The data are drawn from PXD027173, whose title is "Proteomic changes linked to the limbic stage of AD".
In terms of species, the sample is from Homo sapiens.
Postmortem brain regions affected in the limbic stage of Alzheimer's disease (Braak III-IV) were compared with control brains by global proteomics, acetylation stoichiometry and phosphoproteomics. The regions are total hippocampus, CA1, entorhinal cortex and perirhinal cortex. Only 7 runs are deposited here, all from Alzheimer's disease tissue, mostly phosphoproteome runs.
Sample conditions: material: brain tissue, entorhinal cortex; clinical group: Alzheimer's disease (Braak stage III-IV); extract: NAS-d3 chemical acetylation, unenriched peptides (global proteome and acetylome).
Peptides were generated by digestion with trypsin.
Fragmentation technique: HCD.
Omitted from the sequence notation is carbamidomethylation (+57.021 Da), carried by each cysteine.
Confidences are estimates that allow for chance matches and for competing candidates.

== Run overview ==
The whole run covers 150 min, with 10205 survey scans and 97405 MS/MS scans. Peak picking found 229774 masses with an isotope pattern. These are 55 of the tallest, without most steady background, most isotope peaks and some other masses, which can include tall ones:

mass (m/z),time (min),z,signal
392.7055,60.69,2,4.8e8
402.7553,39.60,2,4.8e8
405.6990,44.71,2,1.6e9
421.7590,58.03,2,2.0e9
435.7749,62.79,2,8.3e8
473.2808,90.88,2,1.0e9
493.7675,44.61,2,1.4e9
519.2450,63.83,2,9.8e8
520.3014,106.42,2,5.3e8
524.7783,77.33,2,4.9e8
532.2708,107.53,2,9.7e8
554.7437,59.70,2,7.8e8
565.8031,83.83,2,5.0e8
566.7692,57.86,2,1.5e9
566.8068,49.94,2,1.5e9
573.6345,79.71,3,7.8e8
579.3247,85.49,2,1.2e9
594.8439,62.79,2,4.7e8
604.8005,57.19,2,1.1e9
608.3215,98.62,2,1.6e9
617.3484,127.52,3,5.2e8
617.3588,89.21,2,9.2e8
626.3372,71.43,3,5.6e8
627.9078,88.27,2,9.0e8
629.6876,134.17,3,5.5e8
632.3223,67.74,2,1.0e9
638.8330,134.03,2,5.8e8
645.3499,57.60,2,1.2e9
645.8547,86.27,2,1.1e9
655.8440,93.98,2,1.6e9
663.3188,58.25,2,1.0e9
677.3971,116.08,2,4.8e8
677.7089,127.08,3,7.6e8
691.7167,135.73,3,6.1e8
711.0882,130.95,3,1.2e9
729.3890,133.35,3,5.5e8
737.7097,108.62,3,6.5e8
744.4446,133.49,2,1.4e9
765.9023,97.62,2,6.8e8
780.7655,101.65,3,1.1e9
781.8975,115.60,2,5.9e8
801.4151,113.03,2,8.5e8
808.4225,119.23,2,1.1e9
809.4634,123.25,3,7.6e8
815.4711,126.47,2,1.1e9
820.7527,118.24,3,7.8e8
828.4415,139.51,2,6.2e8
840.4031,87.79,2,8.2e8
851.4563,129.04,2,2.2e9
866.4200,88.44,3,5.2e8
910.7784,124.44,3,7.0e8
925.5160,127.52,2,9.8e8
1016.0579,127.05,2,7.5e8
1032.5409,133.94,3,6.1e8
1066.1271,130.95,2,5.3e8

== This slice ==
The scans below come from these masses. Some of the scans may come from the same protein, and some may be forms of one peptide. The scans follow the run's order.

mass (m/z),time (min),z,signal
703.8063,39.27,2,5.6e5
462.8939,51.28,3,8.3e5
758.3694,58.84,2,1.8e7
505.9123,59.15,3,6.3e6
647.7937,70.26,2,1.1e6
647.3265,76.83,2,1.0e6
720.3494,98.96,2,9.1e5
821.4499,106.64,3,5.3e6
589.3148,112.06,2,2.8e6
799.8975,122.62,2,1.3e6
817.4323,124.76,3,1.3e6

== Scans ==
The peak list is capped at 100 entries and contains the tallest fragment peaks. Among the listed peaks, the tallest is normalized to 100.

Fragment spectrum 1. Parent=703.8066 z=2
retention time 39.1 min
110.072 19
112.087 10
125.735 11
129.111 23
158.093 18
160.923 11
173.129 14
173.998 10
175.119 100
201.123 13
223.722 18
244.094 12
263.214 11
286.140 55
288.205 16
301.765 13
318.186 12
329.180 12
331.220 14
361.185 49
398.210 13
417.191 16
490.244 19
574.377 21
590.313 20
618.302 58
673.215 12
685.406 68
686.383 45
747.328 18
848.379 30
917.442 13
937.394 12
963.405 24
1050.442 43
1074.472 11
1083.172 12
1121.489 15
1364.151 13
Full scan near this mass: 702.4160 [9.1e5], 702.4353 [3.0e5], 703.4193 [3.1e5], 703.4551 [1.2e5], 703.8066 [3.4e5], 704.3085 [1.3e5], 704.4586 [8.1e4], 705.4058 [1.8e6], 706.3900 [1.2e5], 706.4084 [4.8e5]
Candidates, best first:
  LGDASDTEAADGER | 0.99
From: Centrosomal protein of 170 kDa protein B (CEP170B, Q9Y4F5)
Peak annotations: 112.087 (imm R-NH3), 158.093 (y(1)-NH3), 175.119 (y(1)), 244.094 (GDA internal), 286.140 (b(3)), 361.185 (y(3)), 747.328 (y(7)), 848.379 (y(8)), 963.405 (y(9)), 1050.442 (y(10))

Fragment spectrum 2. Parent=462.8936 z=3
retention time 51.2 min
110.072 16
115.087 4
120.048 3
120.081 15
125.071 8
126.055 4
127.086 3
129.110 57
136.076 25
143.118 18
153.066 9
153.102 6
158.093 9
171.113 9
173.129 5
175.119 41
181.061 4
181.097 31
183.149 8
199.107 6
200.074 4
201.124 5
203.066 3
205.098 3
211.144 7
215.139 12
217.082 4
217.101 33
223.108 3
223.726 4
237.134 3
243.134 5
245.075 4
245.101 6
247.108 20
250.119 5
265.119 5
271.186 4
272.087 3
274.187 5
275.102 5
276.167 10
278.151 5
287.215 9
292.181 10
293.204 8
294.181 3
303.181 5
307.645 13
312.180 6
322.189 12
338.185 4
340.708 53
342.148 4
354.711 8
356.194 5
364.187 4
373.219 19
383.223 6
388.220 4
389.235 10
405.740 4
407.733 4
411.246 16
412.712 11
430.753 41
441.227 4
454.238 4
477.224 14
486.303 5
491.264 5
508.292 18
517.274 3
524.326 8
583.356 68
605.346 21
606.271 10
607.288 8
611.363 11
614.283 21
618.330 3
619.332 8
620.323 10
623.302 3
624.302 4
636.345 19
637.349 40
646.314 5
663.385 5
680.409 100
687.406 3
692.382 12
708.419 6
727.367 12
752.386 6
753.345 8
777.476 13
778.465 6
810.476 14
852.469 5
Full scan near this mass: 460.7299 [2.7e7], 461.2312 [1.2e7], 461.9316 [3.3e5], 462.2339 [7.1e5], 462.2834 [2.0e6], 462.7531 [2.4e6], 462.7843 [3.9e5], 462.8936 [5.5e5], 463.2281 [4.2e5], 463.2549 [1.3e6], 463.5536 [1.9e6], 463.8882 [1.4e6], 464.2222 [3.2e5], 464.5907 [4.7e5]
Candidates, best first:
  LESDSYSPPHVR | 0.99
From: Ral GTPase-activating protein subunit beta (RALGAPB, Q86X10)
Peak annotations: 110.072 (imm H), 136.076 (imm Y), 158.093 (y(1)-NH3), 175.119 (y(1)), 215.139 (a(2)), 243.134 (b(2)), 274.187 (y(2)), 303.181 (y(5)++), 338.185 (y(6)-NH3++), 411.246 (y(3)), 508.292 (y(4)), 605.346 (y(5)), 692.382 (y(6))
Probably mixed in: M[+15.9949]PPPLPTR, 2+, precursor 462.75. Ions: 276.167 (y(2)), 342.148 (b(3)), 373.219 (y(3)), 486.303 (y(4)), 583.356 (y(5)), 680.409 (y(6))

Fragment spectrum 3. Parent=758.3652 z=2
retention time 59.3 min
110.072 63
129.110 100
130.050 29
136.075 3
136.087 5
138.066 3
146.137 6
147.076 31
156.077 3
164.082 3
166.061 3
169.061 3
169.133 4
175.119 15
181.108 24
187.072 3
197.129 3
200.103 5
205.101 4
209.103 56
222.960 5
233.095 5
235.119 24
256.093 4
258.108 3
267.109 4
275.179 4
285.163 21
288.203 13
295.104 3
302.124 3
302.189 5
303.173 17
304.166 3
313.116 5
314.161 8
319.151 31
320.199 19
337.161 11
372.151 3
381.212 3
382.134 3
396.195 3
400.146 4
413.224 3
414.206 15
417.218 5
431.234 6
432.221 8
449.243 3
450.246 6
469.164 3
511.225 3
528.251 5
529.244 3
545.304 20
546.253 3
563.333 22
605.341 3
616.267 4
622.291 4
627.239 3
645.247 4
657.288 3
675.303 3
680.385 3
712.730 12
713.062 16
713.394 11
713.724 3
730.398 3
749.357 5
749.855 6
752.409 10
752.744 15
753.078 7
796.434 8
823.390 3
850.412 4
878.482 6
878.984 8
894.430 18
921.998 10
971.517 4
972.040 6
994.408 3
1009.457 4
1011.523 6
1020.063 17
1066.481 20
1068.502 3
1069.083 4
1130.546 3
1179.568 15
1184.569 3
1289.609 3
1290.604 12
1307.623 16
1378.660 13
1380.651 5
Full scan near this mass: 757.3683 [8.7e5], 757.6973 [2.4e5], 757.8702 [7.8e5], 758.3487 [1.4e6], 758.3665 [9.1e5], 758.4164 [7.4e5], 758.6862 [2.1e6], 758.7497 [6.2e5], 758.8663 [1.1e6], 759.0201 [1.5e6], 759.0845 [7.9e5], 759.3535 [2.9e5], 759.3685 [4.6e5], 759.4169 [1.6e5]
Candidates, best first:
  HAQLGDAYDQEIR | 0.99
From: Neurofilament medium polypeptide (NEFM, P07197)
Peak annotations: 110.072 (imm H), 136.075 (imm Y), 175.119 (y(1)), 181.108 (a(2)), 209.103 (b(2)), 288.203 (y(2)), 319.151 (b(3)-H2O), 337.161 (b(3)), 450.246 (b(4)), 545.304 (y(4)), 622.291 (b(6)), 749.357 (prec-H2O++), 749.855 (prec-NH3++), 823.390 (y(6)), 894.430 (y(7)), 1009.457 (y(8)), 1066.481 (y(9)), 1179.568 (y(10)), 1289.609 (y(11)-H2O), 1290.604 (y(11)-NH3), 1307.623 (y(11)), 1378.660 (y(12))

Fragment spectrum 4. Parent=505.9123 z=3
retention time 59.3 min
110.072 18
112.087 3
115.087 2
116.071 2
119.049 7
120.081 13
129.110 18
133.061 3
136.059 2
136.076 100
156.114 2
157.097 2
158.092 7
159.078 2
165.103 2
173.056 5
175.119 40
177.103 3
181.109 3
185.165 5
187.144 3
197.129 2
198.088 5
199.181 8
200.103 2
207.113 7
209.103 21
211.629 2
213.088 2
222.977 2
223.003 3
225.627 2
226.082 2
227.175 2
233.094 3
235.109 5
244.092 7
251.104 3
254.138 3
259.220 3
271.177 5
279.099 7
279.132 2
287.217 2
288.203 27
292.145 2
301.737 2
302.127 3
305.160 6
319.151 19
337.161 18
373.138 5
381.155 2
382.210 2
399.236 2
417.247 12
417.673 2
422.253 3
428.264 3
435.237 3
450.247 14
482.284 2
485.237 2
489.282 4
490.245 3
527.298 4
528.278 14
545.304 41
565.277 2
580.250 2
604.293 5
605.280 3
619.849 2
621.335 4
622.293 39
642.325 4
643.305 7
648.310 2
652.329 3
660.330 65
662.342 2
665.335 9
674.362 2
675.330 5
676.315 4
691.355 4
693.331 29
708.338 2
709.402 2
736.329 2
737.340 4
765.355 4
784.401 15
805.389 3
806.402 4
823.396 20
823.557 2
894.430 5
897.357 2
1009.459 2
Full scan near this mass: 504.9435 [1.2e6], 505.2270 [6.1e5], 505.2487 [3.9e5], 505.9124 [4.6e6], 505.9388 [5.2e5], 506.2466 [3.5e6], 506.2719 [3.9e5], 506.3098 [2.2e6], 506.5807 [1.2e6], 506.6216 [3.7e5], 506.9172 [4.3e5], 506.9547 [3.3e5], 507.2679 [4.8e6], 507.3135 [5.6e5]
Same neutral mass as scan 3, in a different charge state and at about the same time. Shared peaks include that scan's b(4), b(6), y(1), y(2), y(4), y(6), y(7) and y(8).
Candidates, best first:
  HAQLGDAYDQEIR | 0.99
From: Neurofilament medium polypeptide (NEFM, P07197)
Peak annotations: 110.072 (imm H), 112.087 (imm R-NH3), 136.076 (imm Y), 158.092 (y(1)-NH3), 173.056 (GD internal), 175.119 (y(1)), 181.109 (a(2)), 200.103 (AQ internal), 207.113 (AY-CO internal), 209.103 (b(2)), 225.627 (b(4)++), 235.109 (AY internal), 244.092 (DQ internal), 251.104 (YD-CO internal), 254.138 (b(5)++), 271.177 (y(2)-NH3), 279.099 (YD internal), 288.203 (y(2)), 319.151 (b(3)-H2O), 337.161 (b(3)), 373.138 (DQE internal), 399.236 (y(3)-H2O), 417.247 (y(3)), 422.253 (a(4)), 450.247 (b(4)), 490.245 (b(5)-NH3), 527.298 (y(4)-H2O), 528.278 (y(4)-NH3), 545.304 (y(4)), 622.293 (b(6)), 642.325 (y(5)-H2O), 643.305 (y(5)-NH3), 660.330 (y(5)), 665.335 (a(7)), 693.331 (b(7)), 805.389 (y(6)-H2O), 823.396 (y(6)), 894.430 (y(7)), 1009.459 (y(8))

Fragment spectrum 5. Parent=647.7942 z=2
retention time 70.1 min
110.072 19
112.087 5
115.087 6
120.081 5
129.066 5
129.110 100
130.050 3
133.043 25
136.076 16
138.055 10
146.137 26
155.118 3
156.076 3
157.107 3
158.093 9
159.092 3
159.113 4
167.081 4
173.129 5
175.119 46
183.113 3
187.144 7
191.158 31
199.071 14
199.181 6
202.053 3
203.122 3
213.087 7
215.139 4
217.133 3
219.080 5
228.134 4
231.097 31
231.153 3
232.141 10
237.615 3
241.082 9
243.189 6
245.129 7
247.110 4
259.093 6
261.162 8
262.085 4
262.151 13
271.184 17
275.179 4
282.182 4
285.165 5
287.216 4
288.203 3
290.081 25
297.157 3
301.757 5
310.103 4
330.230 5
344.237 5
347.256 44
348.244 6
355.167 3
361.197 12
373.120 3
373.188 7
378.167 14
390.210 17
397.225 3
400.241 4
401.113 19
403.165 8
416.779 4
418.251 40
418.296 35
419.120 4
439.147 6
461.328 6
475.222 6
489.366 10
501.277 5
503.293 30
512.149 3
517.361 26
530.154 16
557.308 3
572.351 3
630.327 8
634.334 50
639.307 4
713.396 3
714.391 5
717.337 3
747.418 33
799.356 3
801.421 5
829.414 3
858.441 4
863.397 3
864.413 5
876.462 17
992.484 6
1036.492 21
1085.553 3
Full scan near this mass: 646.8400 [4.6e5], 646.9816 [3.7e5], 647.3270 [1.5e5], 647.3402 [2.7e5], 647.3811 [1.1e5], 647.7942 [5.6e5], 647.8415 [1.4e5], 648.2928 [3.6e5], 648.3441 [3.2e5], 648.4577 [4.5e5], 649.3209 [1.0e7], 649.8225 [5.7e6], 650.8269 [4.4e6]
Candidates, best first:
  EECELMLQSR | 0.99
From: Centrosomal protein of 170 kDa protein B (CEP170B, Q9Y4F5)
Peak annotations: 112.087 (imm R-NH3), 133.043 (imm C(cam)), 157.107 (y(1)-H2O), 158.093 (y(1)-NH3), 175.119 (y(1)), 231.097 (a(2)), 241.082 (b(2)-H2O), 259.093 (b(2)), 262.151 (y(2)), 373.188 (MLQ internal), 390.210 (y(3)), 401.113 (b(3)-H2O), 403.165 (CEL internal), 419.120 (b(3)), 503.293 (y(4)), 530.154 (b(4)-H2O), 634.334 (y(5)), 747.418 (y(6)), 876.462 (y(7)), 1036.492 (y(8))

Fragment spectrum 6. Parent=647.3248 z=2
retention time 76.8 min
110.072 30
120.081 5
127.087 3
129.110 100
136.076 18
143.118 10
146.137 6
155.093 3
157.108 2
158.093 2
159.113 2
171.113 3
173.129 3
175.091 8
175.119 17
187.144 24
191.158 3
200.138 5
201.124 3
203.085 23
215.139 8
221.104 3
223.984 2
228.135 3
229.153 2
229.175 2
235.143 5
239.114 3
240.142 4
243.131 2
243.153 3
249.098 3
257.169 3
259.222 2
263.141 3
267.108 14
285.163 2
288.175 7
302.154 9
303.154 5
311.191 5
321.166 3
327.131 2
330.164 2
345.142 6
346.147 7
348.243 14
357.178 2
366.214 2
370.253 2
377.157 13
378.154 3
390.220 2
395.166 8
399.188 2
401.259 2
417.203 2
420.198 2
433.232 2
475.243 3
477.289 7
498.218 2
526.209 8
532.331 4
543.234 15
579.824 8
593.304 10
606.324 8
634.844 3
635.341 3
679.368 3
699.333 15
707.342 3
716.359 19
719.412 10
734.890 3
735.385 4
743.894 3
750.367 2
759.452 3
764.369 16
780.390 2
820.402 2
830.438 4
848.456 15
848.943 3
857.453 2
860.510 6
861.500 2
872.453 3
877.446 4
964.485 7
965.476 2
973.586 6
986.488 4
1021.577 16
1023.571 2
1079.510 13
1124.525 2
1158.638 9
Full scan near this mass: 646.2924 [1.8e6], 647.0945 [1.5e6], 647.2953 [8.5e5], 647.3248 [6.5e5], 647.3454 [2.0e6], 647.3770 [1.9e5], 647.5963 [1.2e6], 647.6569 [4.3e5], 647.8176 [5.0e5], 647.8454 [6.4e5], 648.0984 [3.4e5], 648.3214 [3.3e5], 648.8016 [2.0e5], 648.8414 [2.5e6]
Candidates, best first:
  TLDSLGNPSAYR | 0.99
From: Neurofilament medium polypeptide (NEFM, P07197)
Peak annotations: 136.076 (imm Y), 157.108 (y(1)-H2O), 158.093 (y(1)-NH3), 175.119 (y(1)), 187.144 (a(2)), 215.139 (b(2)), 330.164 (b(3)), 399.188 (b(4)-H2O), 593.304 (y(5)), 707.342 (y(6)), 764.369 (y(7)), 780.390 (b(8)-H2O), 877.446 (y(8)), 964.485 (y(9)), 1079.510 (y(10))

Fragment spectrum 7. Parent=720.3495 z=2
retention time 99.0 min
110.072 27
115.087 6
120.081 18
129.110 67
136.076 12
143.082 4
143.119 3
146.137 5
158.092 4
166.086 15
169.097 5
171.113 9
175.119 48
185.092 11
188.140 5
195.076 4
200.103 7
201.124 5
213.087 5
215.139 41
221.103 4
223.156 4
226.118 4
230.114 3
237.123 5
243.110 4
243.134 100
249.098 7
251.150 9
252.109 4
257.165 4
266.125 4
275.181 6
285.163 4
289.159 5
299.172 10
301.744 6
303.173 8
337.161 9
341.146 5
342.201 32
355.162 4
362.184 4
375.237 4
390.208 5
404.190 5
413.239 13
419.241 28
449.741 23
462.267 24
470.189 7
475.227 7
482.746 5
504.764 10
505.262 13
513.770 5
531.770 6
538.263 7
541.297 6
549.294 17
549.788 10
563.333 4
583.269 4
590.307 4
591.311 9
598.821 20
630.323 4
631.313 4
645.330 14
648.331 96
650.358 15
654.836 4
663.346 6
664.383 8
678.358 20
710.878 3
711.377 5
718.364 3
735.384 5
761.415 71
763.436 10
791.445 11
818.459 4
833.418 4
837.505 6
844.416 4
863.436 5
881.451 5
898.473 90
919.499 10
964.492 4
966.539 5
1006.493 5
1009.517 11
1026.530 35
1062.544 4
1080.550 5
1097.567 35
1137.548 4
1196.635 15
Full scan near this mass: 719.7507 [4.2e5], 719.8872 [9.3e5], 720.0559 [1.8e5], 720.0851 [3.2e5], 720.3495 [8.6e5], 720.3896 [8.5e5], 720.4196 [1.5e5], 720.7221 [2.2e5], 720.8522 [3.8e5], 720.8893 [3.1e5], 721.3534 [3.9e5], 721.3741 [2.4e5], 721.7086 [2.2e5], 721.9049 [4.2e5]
Candidates, best first:
  DPQELLHNQQAF | 0.65
From: Centrosomal protein of 170 kDa protein B (CEP170B, Q9Y4F5), if the peptide is right
Peak annotations: 110.072 (imm H), 120.081 (imm F), 166.086 (y(1)), 185.092 (a(2)), 195.076 (b(2)-H2O), 213.087 (b(2)), 237.123 (y(2)), 341.146 (b(3)), 470.189 (b(4)), 475.227 (y(4)-H2O), 538.263 (b(9)++), 583.269 (b(5)), 833.418 (b(7))

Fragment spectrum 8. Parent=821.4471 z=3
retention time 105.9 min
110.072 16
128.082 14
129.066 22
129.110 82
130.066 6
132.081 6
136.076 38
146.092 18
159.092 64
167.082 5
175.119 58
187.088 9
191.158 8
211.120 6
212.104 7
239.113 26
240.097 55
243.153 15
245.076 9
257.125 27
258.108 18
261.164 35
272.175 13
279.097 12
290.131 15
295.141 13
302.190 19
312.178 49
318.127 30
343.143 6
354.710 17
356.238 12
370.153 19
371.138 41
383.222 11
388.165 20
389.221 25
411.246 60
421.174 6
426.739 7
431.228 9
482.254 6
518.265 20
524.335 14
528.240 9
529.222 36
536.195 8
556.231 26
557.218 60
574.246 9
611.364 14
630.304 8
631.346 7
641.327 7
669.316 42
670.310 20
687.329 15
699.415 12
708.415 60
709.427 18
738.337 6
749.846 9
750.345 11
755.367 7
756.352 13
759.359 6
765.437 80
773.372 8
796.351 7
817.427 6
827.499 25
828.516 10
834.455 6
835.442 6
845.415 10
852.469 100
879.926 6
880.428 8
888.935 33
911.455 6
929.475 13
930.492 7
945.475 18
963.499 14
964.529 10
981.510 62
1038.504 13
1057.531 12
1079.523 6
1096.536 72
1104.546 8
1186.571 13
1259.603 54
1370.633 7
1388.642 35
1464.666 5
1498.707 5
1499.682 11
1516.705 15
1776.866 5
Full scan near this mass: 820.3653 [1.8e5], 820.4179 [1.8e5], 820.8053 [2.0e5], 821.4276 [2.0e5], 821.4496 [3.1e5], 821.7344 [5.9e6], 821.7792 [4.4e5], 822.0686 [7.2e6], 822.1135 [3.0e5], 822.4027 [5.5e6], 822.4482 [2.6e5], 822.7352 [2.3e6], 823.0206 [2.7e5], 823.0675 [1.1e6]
Candidates, best first: no reliable match

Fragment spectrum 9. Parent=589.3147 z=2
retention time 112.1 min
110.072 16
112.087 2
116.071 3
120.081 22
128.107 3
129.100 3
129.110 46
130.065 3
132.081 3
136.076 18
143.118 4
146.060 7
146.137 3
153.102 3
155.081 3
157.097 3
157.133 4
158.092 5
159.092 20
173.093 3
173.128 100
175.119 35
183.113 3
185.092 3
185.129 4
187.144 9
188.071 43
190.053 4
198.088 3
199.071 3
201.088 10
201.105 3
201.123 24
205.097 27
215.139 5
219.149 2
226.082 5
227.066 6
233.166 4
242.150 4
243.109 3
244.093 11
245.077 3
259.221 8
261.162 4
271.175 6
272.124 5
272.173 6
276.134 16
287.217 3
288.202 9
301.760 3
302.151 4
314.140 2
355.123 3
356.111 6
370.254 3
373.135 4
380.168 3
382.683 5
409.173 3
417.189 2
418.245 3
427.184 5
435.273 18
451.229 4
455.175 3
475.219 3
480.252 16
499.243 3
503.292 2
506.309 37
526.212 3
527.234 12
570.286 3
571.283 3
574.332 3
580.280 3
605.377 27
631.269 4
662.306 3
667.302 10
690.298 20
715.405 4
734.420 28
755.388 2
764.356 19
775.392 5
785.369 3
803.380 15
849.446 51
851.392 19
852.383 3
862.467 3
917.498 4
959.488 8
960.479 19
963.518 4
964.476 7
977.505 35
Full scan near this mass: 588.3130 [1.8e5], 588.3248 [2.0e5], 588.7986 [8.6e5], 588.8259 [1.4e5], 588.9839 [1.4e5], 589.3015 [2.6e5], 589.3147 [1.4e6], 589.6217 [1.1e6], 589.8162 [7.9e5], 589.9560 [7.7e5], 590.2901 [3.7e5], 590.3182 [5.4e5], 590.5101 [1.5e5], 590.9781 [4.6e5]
Candidates, best first:
  SLQDEVAFLR | 0.99
From: Neurofilament medium polypeptide (NEFM, P07197)
Peak annotations: 112.087 (imm R-NH3), 120.081 (imm F), 158.092 (y(1)-NH3), 173.128 (a(2)), 175.119 (y(1)), 183.113 (b(2)-H2O), 201.123 (b(2)), 227.066 (DE-H2O internal), 233.166 (FL-CO internal), 242.150 (LQ internal), 244.093 (QD internal), 245.077 (DE internal), 261.162 (FL internal), 271.175 (y(2)-NH3), 288.202 (y(2)), 355.123 (QDE-H2O internal), 373.135 (QDE internal), 418.245 (y(3)-NH3), 427.184 (b(4)-NH3), 435.273 (y(3)), 480.252 (y(8)-H2O++), 506.309 (y(4)), 605.377 (y(5)), 734.420 (y(6)), 849.446 (y(7)), 959.488 (y(8)-H2O), 960.479 (y(8)-NH3), 977.505 (y(8))

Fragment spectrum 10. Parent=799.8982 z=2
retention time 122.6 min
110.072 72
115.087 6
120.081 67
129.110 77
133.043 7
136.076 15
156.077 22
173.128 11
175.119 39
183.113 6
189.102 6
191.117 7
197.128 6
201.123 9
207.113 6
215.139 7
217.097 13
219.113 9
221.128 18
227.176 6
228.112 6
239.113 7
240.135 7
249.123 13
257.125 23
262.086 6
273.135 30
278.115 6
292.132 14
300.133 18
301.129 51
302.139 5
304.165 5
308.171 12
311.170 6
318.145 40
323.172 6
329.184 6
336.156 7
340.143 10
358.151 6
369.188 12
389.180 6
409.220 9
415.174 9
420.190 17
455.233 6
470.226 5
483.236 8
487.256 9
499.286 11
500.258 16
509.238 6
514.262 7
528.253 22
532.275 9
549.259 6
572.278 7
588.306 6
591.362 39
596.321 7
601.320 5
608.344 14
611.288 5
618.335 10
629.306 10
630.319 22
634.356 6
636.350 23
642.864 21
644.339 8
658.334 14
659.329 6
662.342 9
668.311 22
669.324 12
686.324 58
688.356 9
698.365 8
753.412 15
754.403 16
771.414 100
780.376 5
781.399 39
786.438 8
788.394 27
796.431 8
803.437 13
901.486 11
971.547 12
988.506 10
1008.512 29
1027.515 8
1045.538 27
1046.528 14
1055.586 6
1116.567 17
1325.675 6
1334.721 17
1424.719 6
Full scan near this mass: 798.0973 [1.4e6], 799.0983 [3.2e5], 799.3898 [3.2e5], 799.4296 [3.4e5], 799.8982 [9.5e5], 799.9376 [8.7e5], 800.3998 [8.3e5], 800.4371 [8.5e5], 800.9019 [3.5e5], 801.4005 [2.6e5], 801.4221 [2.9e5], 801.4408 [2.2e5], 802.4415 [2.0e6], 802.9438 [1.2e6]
Candidates, best first:
  FSTFAGSITGPLYTH | 0.99
From: Neurofilament medium polypeptide (NEFM, P07197)
Peak annotations: 110.072 (imm H), 120.081 (imm F), 136.076 (imm Y), 156.077 (y(1)), 207.113 (a(2)), 217.097 (b(2)-H2O), 239.113 (y(2)-H2O), 257.125 (y(2)), 318.145 (b(3)-H2O), 329.184 (AGSI internal), 336.156 (b(3)), 420.190 (y(3)), 514.262 (y(10)-H2O++), 611.288 (b(6)), 630.319 (y(5)), 669.324 (y(6)-H2O), 788.394 (y(7)), 901.486 (y(8)), 988.506 (y(9)), 1027.515 (y(10)-H2O), 1045.538 (y(10)), 1116.567 (y(11))

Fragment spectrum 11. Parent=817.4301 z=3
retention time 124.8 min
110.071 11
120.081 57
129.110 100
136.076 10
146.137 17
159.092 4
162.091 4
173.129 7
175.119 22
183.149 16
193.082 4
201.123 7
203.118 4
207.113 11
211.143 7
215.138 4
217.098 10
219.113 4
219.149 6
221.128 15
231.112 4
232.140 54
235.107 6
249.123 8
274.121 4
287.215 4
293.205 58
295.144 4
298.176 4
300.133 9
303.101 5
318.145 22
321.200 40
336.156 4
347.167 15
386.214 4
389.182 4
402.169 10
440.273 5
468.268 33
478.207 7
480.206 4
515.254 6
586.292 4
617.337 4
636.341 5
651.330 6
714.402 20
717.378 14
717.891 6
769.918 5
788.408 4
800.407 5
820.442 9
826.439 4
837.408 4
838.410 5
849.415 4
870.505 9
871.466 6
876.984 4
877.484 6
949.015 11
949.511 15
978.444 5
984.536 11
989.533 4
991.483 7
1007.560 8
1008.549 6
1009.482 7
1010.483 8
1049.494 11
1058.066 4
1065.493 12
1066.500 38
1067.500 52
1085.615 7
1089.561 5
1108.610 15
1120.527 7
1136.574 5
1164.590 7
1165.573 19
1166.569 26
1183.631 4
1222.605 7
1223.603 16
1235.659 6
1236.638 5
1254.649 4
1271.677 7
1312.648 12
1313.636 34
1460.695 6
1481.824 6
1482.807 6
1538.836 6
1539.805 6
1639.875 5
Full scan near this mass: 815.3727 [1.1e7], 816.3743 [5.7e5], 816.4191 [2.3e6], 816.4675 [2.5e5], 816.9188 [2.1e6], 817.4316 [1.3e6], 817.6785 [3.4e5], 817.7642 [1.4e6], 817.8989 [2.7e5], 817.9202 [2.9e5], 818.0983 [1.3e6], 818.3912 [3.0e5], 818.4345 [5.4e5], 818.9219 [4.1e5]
Compared with scan 10, this peptide measures about 851.49 Da heavier. Shared peaks include scan 10's b(3). Moved by the same mass: that scan's y(1) to 1007.560 (y(9) here), y(2) to 1108.610 (y(10) here), y(3) to 1271.677 (y(11) here), y(5) to 1481.824 (y(13) here), y(7) to 1639.875 (y(15) here).
Candidates, best first:
  FSTFAGSITGPLYTHRPPITISS | 0.99
From: Neurofilament medium polypeptide (NEFM, P07197)
Peak annotations: 110.071 (imm H), 120.081 (imm F), 136.076 (imm Y), 193.082 (y(2)), 207.113 (a(2)), 217.098 (b(2)-H2O), 235.107 (b(2)), 318.145 (b(3)-H2O), 336.156 (b(3)), 636.341 (y(11)++), 714.402 (y(7)), 769.918 (y(14)++), 820.442 (y(15)++), 870.505 (y(8)), 876.984 (y(16)++), 877.484 (y(16)++ isotope), 949.015 (y(18)++), 949.511 (y(18)++ isotope), 984.536 (y(19)++), 1007.560 (y(9)), 1058.066 (y(20)++), 1108.610 (y(10)), 1164.590 (b(22)-NH3++), 1254.649 (y(11)-NH3), 1271.677 (y(11)), 1481.824 (y(13)), 1538.836 (y(14)), 1639.875 (y(15))

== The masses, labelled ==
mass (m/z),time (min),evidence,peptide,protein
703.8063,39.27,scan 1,LGDASDTEAADGER,CEP170B
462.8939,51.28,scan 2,LESDSYSPPHVR,RALGAPB
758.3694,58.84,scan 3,HAQLGDAYDQEIR,NEFM
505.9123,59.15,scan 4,HAQLGDAYDQEIR,NEFM
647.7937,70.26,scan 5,EECELMLQSR,CEP170B
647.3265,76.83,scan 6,TLDSLGNPSAYR,NEFM
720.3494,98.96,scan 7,DPQELLHNQQAF (uncertain),"CEP170B, if the peptide is right"
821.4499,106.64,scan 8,unknown,-
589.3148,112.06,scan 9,SLQDEVAFLR,NEFM
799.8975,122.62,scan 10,FSTFAGSITGPLYTH,NEFM
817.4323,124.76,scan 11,FSTFAGSITGPLYTHRPPITISS,NEFM

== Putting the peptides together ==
- Scans 1 and 5: 2 peptides of Centrosomal protein of 170 kDa protein B (CEP170B, Q9Y4F5). These scans cover residues 28-37 and 1131-1144 of its 1589 residues. Scan 7 may belong here too.
- Scans 3, 4, 6, 9, 10 and 11: 5 peptides of Neurofilament medium polypeptide (NEFM, P07197). These scans cover residues 4-15, 143-155, 226-235 and 412-434 of its 916 residues.